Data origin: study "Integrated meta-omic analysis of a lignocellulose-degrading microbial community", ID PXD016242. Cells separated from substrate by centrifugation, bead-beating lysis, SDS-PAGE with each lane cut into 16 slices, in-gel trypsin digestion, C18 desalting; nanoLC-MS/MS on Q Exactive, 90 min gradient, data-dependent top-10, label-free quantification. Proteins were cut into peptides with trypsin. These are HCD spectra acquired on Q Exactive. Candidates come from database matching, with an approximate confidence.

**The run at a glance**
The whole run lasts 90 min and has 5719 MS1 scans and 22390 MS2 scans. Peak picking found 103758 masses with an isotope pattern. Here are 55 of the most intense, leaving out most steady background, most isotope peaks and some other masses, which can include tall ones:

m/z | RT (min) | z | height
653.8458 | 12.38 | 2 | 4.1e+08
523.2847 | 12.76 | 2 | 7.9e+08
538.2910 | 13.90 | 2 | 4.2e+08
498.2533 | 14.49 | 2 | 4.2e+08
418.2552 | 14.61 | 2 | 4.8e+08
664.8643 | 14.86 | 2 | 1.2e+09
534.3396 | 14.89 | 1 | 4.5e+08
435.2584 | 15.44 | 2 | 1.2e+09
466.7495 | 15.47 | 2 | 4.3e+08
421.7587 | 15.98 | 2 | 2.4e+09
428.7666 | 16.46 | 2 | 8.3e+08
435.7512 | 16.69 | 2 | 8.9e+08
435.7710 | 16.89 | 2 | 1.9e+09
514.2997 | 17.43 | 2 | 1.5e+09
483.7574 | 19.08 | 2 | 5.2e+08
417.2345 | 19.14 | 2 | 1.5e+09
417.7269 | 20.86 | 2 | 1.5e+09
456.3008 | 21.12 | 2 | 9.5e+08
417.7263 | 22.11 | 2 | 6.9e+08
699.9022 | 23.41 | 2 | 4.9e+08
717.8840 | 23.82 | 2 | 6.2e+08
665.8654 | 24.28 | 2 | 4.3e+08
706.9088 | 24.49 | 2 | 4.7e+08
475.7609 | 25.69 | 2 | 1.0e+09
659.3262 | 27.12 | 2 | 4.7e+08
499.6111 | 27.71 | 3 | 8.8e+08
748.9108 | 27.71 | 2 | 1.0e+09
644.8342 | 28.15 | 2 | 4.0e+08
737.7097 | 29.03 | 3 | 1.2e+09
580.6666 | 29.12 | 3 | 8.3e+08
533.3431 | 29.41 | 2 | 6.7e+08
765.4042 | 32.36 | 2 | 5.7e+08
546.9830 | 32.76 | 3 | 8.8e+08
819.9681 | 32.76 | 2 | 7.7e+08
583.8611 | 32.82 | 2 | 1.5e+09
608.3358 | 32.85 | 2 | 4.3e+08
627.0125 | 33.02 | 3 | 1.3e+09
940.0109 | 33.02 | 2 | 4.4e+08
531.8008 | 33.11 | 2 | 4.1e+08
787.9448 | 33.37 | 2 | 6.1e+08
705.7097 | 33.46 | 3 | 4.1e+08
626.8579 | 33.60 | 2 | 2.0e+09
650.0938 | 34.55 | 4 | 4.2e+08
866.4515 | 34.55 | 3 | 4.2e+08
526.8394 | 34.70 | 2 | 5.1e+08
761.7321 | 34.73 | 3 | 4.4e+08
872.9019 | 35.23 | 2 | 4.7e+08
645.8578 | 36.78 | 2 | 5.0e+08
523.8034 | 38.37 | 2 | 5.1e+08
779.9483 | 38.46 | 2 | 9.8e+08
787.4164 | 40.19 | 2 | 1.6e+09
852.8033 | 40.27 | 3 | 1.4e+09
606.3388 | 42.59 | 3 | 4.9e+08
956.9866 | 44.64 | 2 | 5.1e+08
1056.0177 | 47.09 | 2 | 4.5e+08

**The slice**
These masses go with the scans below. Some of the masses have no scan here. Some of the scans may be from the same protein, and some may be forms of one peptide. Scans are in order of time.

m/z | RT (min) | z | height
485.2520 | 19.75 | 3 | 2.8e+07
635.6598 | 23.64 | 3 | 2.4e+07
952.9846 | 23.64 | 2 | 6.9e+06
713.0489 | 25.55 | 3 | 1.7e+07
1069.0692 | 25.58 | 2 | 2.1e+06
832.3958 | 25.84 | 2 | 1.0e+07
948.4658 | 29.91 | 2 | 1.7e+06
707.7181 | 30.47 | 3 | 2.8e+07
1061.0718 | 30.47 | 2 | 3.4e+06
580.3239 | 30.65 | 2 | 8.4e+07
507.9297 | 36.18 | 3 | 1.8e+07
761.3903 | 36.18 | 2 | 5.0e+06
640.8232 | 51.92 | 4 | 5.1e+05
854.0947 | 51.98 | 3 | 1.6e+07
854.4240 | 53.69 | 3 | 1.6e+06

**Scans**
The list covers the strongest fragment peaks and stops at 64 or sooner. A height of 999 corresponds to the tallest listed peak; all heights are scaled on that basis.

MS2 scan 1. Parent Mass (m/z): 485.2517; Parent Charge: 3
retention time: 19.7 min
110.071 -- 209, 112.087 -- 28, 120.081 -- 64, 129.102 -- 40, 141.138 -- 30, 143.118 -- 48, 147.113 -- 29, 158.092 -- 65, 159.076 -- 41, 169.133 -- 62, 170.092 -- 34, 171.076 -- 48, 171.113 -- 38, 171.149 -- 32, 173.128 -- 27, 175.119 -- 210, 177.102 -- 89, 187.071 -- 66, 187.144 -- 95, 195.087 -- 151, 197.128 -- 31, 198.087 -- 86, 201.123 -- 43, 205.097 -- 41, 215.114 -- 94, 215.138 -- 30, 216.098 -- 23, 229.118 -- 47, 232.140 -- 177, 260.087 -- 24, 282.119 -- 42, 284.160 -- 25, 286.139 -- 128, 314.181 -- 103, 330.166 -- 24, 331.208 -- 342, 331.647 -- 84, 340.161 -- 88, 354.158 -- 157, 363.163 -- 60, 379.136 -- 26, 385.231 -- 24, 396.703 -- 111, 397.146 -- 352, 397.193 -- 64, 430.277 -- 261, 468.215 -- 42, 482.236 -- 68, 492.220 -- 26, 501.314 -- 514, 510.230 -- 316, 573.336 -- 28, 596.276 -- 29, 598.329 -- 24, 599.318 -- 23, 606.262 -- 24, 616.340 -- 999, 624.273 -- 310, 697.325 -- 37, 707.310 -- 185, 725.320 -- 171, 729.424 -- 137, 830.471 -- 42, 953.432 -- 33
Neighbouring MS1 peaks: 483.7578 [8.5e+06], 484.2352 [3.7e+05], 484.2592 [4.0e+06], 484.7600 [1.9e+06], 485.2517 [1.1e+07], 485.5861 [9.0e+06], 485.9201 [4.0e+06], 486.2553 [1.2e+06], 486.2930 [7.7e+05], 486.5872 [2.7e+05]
Likeliest peptide: HGSDLNTLDAVVGR, very high, 99%
Ion assignments:
110.071: Imm-H
112.087: Imm-R-17
143.118: int AV-28
158.092: y1-17
159.076: int DA-28
171.113: int AV
175.119: y1
187.071: int DA
187.144: int TL-28
195.087: b2
197.128: int TL-18
198.087: int NT-18
201.123: int DL-28
215.114: y2-17
215.138: int TL
216.098: int NT
229.118: int DL
232.140: y2
260.087: int GSD
282.119: b3
286.139: int DAV
314.181: y3-17
330.166: int TLD
331.208: y3
354.158: b7-18^2
363.163: b7^2
379.136: b4-18
397.146: b4
430.277: y4
468.215: b9-18^2
482.236: a5
492.220: b5-18
501.314: y5
510.230: b5
596.276: a6
598.329: y6-18
599.318: y6-17
606.262: b6-18
616.340: y6
624.273: b6
697.325: a7
707.310: b7-18
725.320: b7
729.424: y7
830.471: y8
953.432: b9

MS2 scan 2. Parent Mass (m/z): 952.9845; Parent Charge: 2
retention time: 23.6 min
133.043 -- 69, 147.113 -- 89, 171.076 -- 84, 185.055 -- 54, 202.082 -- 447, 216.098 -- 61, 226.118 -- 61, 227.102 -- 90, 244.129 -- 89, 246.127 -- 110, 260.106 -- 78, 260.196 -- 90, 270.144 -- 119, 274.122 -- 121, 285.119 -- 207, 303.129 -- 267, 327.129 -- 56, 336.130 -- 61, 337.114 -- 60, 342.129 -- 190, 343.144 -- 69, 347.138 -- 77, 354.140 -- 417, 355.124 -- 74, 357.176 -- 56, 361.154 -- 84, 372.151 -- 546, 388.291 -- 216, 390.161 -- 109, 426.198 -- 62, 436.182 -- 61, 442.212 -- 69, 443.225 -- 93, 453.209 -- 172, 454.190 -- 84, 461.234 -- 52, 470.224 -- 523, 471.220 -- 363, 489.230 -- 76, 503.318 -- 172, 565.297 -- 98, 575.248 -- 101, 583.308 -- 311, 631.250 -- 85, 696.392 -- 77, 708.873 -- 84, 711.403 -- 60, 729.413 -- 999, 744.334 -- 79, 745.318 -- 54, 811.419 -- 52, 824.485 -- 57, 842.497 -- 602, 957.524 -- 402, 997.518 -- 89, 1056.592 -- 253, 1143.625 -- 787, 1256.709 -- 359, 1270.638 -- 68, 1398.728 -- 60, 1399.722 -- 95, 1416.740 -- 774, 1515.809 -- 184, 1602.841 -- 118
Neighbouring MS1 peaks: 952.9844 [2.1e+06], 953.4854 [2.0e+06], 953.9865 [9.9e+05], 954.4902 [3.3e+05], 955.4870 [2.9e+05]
Likeliest peptide: SNTSVC(+57.02)LSVDLPEDKIK, very high, 99%
Ion assignments:
133.043: Imm-C(cam)
147.113: y1
185.055: b2-17
202.082: b2
216.098: int NT
227.102: int PE
244.129: int DK
246.127: int C(+57.02)L-28
260.106: int VC(+57.02)
260.196: y2
274.122: int C(+57.02)L
285.119: b3-18
303.129: b3
342.129: int PED
343.144: int C(+57.02)LS-18
347.138: int SVC(+57.02)
361.154: int C(+57.02)LS
372.151: b4-18
388.291: y3
390.161: b4
461.234: a5
470.224: int PEDK
471.220: b5-18
489.230: b5
503.318: y4
583.308: int PEDKI
631.250: b6-18
708.873: y12^2
711.403: y6-18
729.413: y6
744.334: b7-18
745.318: b7-17
824.485: y7-18
842.497: y7
957.524: y8
1056.592: y9
1143.625: y10
1256.709: y11
1398.728: y12-18
1399.722: y12-17
1416.740: y12
1515.809: y13
1602.841: y14

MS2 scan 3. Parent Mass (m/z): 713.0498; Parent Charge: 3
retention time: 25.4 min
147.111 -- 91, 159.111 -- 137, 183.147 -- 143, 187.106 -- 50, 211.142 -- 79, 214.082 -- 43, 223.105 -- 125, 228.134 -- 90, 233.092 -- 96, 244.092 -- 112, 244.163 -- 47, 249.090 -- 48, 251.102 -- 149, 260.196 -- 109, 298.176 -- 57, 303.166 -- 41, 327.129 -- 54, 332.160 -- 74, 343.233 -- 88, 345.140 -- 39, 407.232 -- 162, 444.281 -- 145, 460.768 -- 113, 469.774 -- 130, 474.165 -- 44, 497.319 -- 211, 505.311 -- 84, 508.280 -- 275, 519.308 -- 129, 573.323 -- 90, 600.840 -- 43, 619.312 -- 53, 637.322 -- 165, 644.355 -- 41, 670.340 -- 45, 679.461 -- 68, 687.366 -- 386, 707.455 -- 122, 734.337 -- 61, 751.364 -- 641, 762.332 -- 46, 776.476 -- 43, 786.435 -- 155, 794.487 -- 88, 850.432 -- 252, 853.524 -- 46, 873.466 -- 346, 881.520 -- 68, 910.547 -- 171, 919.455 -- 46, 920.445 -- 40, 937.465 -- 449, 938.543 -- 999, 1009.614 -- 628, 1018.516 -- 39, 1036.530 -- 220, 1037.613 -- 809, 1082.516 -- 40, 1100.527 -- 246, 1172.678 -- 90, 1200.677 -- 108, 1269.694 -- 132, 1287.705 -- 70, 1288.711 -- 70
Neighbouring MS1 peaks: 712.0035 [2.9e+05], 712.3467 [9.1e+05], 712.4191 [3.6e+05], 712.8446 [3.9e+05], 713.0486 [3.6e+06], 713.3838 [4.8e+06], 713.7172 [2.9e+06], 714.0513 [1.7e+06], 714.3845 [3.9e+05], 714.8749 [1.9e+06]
Likeliest peptide: GGLLRPISSGVYSVNETM(+15.99)LK, very high, 99%
Ion assignments:
147.111: y1
159.111: int SV-28
183.147: int PI-28
187.106: int SV
211.142: int PI
223.105: int YS-28
228.134: b3
233.092: int YS-18
244.092: int NE
249.090: int TM(+15.99)
251.102: int YS
260.196: y2
298.176: int PIS
327.129: int NET-18
343.233: y3-64
345.140: int NET
407.232: y3
444.281: y4-64
460.768: b10-18^2
469.774: b10^2
497.319: b5
508.280: y4
519.308: b11^2
573.323: y5-64
600.840: b12^2
619.312: y5-18
637.322: y5
644.355: b13^2
679.461: a7
687.366: y6-64
707.455: b7
734.337: y6-17
751.364: y6
776.476: b8-18
786.435: y7-64
794.487: b8
850.432: y7
853.524: a9
873.466: y8-64
881.520: b9
910.547: a10
919.455: y8-18
920.445: y8-17
937.465: y8
938.543: b10
1009.614: a11
1036.530: y9-64
1037.613: b11
1082.516: y9-18
1100.527: y9
1172.678: a12
1200.677: b12
1269.694: b13-18
1287.705: b13
1288.711: b13 M+1

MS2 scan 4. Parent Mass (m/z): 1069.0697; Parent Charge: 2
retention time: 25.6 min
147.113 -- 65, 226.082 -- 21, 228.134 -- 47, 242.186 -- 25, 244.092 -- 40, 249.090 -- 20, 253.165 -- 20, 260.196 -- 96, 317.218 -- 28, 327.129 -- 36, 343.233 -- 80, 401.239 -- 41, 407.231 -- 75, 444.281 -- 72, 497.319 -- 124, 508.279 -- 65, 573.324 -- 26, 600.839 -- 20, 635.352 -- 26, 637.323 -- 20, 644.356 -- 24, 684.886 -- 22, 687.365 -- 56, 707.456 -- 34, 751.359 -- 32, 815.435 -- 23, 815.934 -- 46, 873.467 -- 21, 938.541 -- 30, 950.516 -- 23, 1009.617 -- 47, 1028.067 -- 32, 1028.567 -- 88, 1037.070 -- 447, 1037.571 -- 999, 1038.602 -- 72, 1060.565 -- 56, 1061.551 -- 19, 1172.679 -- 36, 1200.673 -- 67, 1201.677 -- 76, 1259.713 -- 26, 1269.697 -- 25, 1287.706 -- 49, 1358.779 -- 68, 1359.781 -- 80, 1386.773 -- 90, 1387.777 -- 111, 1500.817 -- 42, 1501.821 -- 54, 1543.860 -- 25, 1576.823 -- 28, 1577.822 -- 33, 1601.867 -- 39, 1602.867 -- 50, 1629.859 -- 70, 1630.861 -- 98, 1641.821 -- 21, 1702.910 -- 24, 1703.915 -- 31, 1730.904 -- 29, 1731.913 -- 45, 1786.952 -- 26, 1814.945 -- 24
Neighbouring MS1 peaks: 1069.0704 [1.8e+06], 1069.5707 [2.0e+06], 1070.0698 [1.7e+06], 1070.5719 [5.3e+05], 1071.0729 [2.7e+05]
Same neutral mass as scan 3, in a different charge state and at about the same time. The peaks in common include scan 3's b13, b13^2, y1, y2, y3, y4, y5 and y6.
Likeliest peptide: GGLLRPISSGVYSVNETM(+15.99)LK, very high, 99%
Ion assignments:
147.113: y1
228.134: b3
242.186: y2-18
260.196: y2
343.233: y3-64
407.231: y3
444.281: y4-64
497.319: b5
508.279: y4
573.324: y5-64
600.839: b12^2
635.352: b13-18^2
637.323: y5
644.356: b13^2
684.886: b14-18^2
687.365: y6-64
707.456: b7
751.359: y6
815.435: b16^2
873.467: y8-64
938.541: b10
1037.070: prec-64^2
1037.571: prec-64^2 M+1
1060.565: prec-17^2
1172.679: a12
1200.673: b12
1201.677: b12 M+1
1259.713: a13
1269.697: b13-18
1287.706: b13
1358.779: a14
1359.781: a14 M+1
1386.773: b14
1387.777: b14 M+1
1500.817: b15
1501.821: b15 M+1
1576.823: y15-64
1577.822: y15-64 M+1
1601.867: a16
1602.867: a16 M+1
1629.859: b16
1630.861: b16 M+1
1702.910: a17
1703.915: a17 M+1
1730.904: b17
1731.913: b17 M+1

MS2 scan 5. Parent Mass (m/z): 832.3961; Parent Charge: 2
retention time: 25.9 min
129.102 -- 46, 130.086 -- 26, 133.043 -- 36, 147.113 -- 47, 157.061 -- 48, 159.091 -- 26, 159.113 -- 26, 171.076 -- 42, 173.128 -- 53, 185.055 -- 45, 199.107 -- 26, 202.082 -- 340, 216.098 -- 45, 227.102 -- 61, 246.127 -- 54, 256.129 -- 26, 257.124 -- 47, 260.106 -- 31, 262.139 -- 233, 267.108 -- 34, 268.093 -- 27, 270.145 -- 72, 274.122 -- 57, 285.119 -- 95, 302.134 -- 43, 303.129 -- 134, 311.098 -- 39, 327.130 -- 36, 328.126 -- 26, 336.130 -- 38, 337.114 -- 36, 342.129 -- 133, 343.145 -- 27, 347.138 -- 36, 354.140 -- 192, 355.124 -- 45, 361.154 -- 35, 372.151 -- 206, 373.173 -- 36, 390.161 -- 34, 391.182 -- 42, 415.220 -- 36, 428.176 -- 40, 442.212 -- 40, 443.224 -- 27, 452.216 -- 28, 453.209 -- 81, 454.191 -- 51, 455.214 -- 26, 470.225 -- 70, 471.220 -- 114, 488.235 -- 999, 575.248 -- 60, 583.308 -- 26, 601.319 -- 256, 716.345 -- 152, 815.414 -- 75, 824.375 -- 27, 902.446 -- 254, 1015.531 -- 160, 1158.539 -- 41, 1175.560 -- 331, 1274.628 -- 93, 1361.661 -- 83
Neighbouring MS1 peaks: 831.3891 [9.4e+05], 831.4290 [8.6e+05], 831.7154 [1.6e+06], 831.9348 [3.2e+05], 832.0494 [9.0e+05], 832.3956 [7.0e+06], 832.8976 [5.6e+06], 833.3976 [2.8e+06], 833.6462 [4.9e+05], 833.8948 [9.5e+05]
Against scan 2, the neutral mass is about 241.18 Da lighter. The peaks in common include that scan's b2, b3, b4 and y1. Shifted by that mass: scan 2's y4 to 262.139 (y2 here), y6 to 488.235 (y4 here), y7 to 601.319 (y5 here), y8 to 716.345 (y6 here), y9 to 815.414 (y7 here).
Likeliest peptide: SNTSVC(+57.02)LSVDLPEDK, very high, 99%
Ion assignments:
129.102: y1-18
130.086: y1-17
133.043: Imm-C(cam)
147.113: y1
185.055: b2-17
199.107: int PE-28
202.082: b2
216.098: int NT
227.102: int PE
246.127: int C(+57.02)L-28
260.106: int VC(+57.02)
262.139: y2
274.122: int C(+57.02)L
285.119: b3-18
302.134: int SVD
303.129: b3
342.129: int PED
343.145: int C(+57.02)LS-18
347.138: int SVC(+57.02)
361.154: int C(+57.02)LS
372.151: b4-18
373.173: y3-18
390.161: b4
391.182: y3
415.220: int LSVD
455.214: int DLPE
470.225: y4-18
471.220: b5-18
488.235: y4
583.308: y5-18
601.319: y5
716.345: y6
815.414: y7
902.446: y8
1015.531: y9
1158.539: b11-18
1175.560: y10
1274.628: y11
1361.661: y12

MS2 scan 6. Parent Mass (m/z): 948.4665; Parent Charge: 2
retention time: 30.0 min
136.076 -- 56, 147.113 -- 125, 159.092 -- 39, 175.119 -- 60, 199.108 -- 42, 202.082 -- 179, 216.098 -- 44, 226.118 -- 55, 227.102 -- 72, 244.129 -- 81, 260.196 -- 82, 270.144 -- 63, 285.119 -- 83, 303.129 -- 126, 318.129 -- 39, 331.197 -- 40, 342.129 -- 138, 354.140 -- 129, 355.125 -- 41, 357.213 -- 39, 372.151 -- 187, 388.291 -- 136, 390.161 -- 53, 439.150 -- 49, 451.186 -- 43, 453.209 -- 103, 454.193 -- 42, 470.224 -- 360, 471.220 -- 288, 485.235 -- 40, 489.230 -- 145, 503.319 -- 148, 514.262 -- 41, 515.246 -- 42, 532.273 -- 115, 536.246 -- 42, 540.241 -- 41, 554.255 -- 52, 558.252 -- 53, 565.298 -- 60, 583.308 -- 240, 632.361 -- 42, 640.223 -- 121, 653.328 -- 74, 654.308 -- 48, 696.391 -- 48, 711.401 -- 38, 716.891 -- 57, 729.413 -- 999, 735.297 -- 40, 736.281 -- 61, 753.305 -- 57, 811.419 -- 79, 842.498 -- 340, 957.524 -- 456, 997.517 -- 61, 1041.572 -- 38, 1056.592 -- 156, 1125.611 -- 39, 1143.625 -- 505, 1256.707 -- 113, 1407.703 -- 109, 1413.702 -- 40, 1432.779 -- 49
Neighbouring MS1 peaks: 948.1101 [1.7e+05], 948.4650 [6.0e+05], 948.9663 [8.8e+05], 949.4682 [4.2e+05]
Against scan 2, this peptide measures about 9.04 Da lighter. Recurring here: that scan's y3, y4, y6, y7, y8, y9, y10 and y11. Moved by the same mass: that scan's y12 to 1407.703.
Likeliest peptide: SNTSVC(+47.98)LSVDLPEDKIK, high, 90%
Ion assignments:
147.113: y1
199.108: int PE-28
202.082: b2
216.098: int NT
227.102: int PE
244.129: int DK
260.196: y2
285.119: b3-18
303.129: b3
342.129: int PED
357.213: int DKI
372.151: b4-18
388.291: y3
390.161: b4
439.150: int TSVC(+47.98)
451.186: int SVC(+47.98)L
470.224: int PEDK
471.220: b5-18
489.230: b5
503.319: y4
583.308: int PEDKI
632.361: y5
640.223: b6
711.401: y6-18
729.413: y6
735.297: b7-18
736.281: b7-17
753.305: b7
842.498: y7
957.524: y8
1056.592: y9
1125.611: y10-18
1143.625: y10
1256.707: y11
1407.703: y12

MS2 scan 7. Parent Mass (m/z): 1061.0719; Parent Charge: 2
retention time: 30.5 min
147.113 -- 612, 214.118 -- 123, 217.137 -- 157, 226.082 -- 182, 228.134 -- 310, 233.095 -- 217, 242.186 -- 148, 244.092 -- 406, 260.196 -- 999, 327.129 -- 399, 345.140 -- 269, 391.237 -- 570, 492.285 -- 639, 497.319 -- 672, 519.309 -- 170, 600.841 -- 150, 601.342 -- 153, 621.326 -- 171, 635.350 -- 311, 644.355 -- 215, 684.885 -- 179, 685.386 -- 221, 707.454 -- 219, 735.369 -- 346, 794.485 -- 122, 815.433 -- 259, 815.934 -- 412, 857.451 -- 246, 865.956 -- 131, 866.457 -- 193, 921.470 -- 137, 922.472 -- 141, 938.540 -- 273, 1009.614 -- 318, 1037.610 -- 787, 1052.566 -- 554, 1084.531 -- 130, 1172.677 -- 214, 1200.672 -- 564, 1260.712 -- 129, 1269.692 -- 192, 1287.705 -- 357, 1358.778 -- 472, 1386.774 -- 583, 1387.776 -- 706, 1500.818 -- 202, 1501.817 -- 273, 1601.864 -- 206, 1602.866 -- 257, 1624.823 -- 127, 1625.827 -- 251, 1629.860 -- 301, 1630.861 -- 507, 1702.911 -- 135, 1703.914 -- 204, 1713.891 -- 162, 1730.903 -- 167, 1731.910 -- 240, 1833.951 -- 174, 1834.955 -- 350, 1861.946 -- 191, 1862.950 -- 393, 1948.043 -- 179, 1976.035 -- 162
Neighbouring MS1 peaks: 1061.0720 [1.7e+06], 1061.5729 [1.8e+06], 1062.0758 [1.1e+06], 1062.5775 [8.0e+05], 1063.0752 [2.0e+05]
Against scan 4, the neutral mass is about 16.00 Da lighter. The peaks in common include scan 4's b13^2, b14, b15, b16, b16^2, b17, y1 and y2. Shifted by that mass: scan 4's y3 to 391.237, y4 to 492.285, y5 to 621.326, y6 to 735.369.
Likeliest peptide: GGLLRPISSGVYSVNETMLK, very high, 99%
Ion assignments:
147.113: y1
214.118: int VN
226.082: int NE-18
228.134: b3
233.095: int TM
242.186: y2-18
244.092: int NE
260.196: y2
327.129: int NET-18
345.140: int NET
391.237: y3
492.285: y4
497.319: b5
519.309: b11^2
600.841: b12^2
601.342: b12^2 M+1
621.326: y5
635.350: b13-18^2
644.355: b13^2
684.885: b14-18^2
685.386: b14-18^2 M+1
707.454: b7
735.369: y6
794.485: b8
815.433: b16^2
815.934: b16^2 M+1
857.451: b17-17^2
865.956: b17^2
866.457: b17^2 M+1
921.470: y8
922.472: b18-18^2
938.540: b10
1009.614: a11
1037.610: b11
1052.566: prec-17^2
1084.531: y9
1172.677: a12
1200.672: b12
1269.692: b13-18
1287.705: b13
1358.778: a14
1386.774: b14
1387.776: b14 M+1
1500.818: b15
1501.817: b15 M+1
1601.864: a16
1602.866: a16 M+1
1624.823: y15
1629.860: b16
1630.861: b16 M+1
1702.911: a17
1703.914: a17 M+1
1713.891: b17-17
1730.903: b17
1731.910: b17 M+1
1833.951: a18
1834.955: a18 M+1
1861.946: b18
1862.950: b18 M+1

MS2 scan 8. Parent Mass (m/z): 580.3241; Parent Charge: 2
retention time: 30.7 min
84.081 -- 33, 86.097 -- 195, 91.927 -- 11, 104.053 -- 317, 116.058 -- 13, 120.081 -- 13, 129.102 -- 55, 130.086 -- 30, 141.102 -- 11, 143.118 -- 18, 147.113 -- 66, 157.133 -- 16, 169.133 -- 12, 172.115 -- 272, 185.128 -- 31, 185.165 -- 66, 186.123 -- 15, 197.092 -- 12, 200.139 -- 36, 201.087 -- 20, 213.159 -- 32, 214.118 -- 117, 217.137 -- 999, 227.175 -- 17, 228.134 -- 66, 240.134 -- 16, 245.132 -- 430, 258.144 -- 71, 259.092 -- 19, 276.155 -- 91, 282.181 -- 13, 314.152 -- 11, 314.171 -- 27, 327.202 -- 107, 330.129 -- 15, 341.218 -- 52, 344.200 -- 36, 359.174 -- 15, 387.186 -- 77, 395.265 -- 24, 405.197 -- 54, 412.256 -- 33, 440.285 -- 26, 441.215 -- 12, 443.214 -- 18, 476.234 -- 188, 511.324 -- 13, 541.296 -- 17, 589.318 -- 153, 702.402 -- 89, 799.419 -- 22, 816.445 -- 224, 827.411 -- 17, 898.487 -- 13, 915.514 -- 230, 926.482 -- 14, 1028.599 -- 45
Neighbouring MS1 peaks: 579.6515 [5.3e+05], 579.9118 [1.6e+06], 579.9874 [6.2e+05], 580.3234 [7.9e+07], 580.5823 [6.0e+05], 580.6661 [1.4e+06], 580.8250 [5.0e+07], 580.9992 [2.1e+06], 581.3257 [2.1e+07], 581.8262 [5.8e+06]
Likeliest peptide: MLVNLLAEEK, very high, 99%
Ion assignments:
84.081: Imm-K-17
86.097: Imm-L/I
104.053: Imm-M
129.102: y1-18
130.086: y1-17
147.113: y1
157.133: int LA-28
185.128: int LA
185.165: int LV-28
186.123: int VN-28
200.139: int NL-28
201.087: int AE
213.159: int LV
214.118: int VN
217.137: a2
227.175: int LL
228.134: int NL
245.132: b2
258.144: y2-18
259.092: int EE
276.155: y2
314.171: int LAE
327.202: int LVN
330.129: int AEE
341.218: int NLL
344.200: b3
387.186: y3-18
405.197: y3
412.256: int NLLA
440.285: int LVNL
441.215: b4-17
443.214: int LAEE
476.234: y4
589.318: y5
702.402: y6
799.419: y7-17
816.445: y7
898.487: y8-17
915.514: y8
1028.599: y9

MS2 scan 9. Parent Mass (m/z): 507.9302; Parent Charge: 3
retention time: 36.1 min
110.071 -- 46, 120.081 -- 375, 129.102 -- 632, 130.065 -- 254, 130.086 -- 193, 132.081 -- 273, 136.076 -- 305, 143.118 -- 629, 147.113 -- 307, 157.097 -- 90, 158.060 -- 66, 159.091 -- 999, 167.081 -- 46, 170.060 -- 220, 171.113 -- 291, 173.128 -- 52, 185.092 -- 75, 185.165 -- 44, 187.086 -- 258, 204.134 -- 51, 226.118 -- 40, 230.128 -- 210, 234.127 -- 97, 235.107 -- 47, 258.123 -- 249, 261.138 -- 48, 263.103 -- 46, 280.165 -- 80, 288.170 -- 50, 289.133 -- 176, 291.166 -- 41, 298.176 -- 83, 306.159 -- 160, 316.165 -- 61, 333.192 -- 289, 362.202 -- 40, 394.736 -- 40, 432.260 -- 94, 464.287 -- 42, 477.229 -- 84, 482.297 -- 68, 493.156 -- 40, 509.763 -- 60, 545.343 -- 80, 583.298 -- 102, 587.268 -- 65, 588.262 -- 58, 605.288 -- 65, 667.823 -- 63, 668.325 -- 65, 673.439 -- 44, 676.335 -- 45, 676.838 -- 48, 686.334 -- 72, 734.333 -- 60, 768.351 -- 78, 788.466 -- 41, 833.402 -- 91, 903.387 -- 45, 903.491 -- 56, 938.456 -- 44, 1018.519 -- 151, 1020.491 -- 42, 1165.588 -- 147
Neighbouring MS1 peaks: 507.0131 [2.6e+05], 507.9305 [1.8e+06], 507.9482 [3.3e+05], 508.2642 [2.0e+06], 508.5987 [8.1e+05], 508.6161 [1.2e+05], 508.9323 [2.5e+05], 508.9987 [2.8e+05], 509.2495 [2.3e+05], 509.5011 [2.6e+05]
Likeliest peptide: VAWFDDDKLVWK, very high, 99%
Ion assignments:
120.081: Imm-F
129.102: y1-18
130.086: y1-17
143.118: a2
147.113: y1
159.091: Imm-W
171.113: b2
230.128: int AW-28
235.107: int FD-28
258.123: int AW
263.103: int FD
316.165: y2-17
333.192: y2
394.736: y6^2
432.260: y3
493.156: int FDDD
509.763: y8^2
545.343: y4
583.298: y9^2
667.823: y10-17^2
668.325: y10-17^2 M+1
673.439: y5
676.335: y10^2
676.838: y10^2 M+1
788.466: y6
903.491: y7
1018.519: y8
1165.588: y9

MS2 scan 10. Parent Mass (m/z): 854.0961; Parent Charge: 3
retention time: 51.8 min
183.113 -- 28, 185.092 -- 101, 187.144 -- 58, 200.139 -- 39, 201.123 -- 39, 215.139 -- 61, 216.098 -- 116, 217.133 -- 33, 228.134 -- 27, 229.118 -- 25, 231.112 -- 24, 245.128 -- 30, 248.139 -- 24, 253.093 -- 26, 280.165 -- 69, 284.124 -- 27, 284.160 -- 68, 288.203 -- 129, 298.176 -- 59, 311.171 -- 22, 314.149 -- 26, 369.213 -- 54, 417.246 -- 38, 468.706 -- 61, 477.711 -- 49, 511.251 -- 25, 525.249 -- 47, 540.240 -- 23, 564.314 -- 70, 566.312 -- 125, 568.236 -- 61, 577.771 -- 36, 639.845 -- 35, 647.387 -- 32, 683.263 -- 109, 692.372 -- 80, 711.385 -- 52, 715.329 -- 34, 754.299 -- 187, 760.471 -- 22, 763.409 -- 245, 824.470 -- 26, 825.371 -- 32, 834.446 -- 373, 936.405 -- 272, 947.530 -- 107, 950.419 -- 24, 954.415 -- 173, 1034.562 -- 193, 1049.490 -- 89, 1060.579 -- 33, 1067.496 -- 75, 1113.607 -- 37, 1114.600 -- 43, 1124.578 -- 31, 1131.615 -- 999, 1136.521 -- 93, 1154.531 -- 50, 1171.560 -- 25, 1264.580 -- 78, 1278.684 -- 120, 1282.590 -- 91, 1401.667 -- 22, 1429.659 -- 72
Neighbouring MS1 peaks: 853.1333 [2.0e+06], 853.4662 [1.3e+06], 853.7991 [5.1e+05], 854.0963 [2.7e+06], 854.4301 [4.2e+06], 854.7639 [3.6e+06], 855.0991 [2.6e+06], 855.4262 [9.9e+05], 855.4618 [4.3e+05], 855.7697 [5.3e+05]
Likeliest peptide: DSVEHDAVTLSQFPSIAAQFELR, very high, 99%
Ion assignments:
183.113: int VT-18
185.092: int PS
187.144: int TL-28
201.123: int VT
215.139: int TL
216.098: int SQ
217.133: int FP-28
229.118: int VE
245.128: int FP
253.093: int HD
280.165: int PSI-18
284.124: b3-18
288.203: y2
298.176: int PSI
369.213: int PSIA
417.246: y3
468.706: b9-18^2
477.711: b9^2
525.249: b10-18^2
540.240: a5
564.314: y4
566.312: y10^2
568.236: b5
577.771: b11^2
639.845: y11^2
683.263: b6
692.372: y5
715.329: b13^2
754.299: b7
763.409: y6
834.446: y7
936.405: b9-18
947.530: y8
954.415: b9
1034.562: y9
1049.490: b10-18
1067.496: b10
1113.607: y10-18
1131.615: y10
1136.521: b11-18
1154.531: b11
1264.580: b12-18
1278.684: y11
1282.590: b12
1401.667: a13
1429.659: b13

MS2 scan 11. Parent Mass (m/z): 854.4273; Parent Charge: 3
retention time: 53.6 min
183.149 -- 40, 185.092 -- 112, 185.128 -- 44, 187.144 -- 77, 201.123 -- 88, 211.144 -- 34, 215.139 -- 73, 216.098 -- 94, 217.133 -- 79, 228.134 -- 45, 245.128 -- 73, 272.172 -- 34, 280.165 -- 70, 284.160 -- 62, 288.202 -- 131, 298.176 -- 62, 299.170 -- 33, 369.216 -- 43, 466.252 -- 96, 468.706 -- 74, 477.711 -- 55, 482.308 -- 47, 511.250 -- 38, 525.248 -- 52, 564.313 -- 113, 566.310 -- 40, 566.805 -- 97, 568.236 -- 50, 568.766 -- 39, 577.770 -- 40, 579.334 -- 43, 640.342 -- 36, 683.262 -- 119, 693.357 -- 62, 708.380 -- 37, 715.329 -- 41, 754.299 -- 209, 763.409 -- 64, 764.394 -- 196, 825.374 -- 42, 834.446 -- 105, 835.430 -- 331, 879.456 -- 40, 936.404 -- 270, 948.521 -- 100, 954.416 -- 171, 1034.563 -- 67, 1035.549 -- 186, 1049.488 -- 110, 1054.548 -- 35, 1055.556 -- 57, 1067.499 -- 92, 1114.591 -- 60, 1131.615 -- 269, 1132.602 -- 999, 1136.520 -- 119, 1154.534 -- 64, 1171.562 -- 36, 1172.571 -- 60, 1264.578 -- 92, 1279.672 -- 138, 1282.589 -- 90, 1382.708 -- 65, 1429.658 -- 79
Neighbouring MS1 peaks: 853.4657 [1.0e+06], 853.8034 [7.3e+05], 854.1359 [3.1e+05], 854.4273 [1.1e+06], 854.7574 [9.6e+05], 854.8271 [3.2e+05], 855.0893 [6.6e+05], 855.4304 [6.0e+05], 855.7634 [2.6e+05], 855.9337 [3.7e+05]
Relative to scan 10, the neutral mass is about 0.99 Da heavier. Shared peaks include that scan's b10, b11, b11^2, b12, b13, b13^2, y2 and y4. Shifted by that mass: scan 10's y5 to 693.357, y6 to 764.394, y7 to 835.430, y8 to 948.521, y9 to 1035.549.
Likeliest peptide: DSVEHDAVTLSQFPSIAAQ(+0.98)FELR, very high, 99%
Ion assignments:
185.092: int PS
185.128: int IA
187.144: int TL-28
201.123: int VT
215.139: int TL
216.098: int SQ
217.133: int FP-28
245.128: int FP
280.165: int PSI-18
288.202: y2
298.176: int PSI
369.216: int PSIA
466.252: y8-17^2
468.706: b9-18^2
477.711: b9^2
525.248: b10-18^2
564.313: y4
566.805: y10^2
568.236: b5
568.766: b11-18^2
577.770: b11^2
640.342: y11^2
683.262: b6
693.357: y5
715.329: b13^2
754.299: b7
764.394: y6
835.430: y7
936.404: b9-18
948.521: y8
954.416: b9
1035.549: y9
1049.488: b10-18
1067.499: b10
1114.591: y10-18
1132.602: y10
1136.520: b11-18
1154.534: b11
1264.578: b12-18
1279.672: y11
1282.589: b12
1429.658: b13

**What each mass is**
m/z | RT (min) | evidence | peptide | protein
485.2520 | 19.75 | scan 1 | HGSDLNTLDAVVGR | buk
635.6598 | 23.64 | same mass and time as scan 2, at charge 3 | SNTSVC(+57.02)LSVDLPEDKIK | phosphoserine transaminase (A3DC54)
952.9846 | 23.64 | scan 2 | SNTSVC(+57.02)LSVDLPEDKIK | phosphoserine transaminase (A3DC54)
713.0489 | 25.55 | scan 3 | GGLLRPISSGVYSVNETM(+15.99)LK | buk
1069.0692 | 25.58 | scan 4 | GGLLRPISSGVYSVNETM(+15.99)LK | buk
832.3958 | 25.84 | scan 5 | SNTSVC(+57.02)LSVDLPEDK | phosphoserine transaminase (A3DC54)
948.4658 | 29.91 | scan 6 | SNTSVC(+47.98)LSVDLPEDKIK | phosphoserine transaminase (A3DC54)
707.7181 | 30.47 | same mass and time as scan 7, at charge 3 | GGLLRPISSGVYSVNETMLK | buk
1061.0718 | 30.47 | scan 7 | GGLLRPISSGVYSVNETMLK | buk
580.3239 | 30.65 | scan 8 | MLVNLLAEEK | phosphoserine transaminase (A3DC54)
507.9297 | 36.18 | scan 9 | VAWFDDDKLVWK | buk
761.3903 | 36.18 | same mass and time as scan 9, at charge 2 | VAWFDDDKLVWK | buk
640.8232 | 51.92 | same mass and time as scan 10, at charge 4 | DSVEHDAVTLSQFPSIAAQFELR | buk
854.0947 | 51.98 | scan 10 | DSVEHDAVTLSQFPSIAAQFELR | buk
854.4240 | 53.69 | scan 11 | DSVEHDAVTLSQFPSIAAQ(+0.98)FELR | buk

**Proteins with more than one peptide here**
- Scans 1, 3, 4, 7, 9, 10 and 11: 4 peptides of Probable butyrate kinase (buk, B5Y8N2, Coprothermobacter proteolyticus). These scans cover residues 17-51 and 62-95 of its 356 residues.
- Scans 2, 5, 6 and 8: 3 peptides of phosphoserine transaminase (Cthe_0295, A3DC54, Acetivibrio thermocellus). These scans cover residues 301-327 of its 372 residues.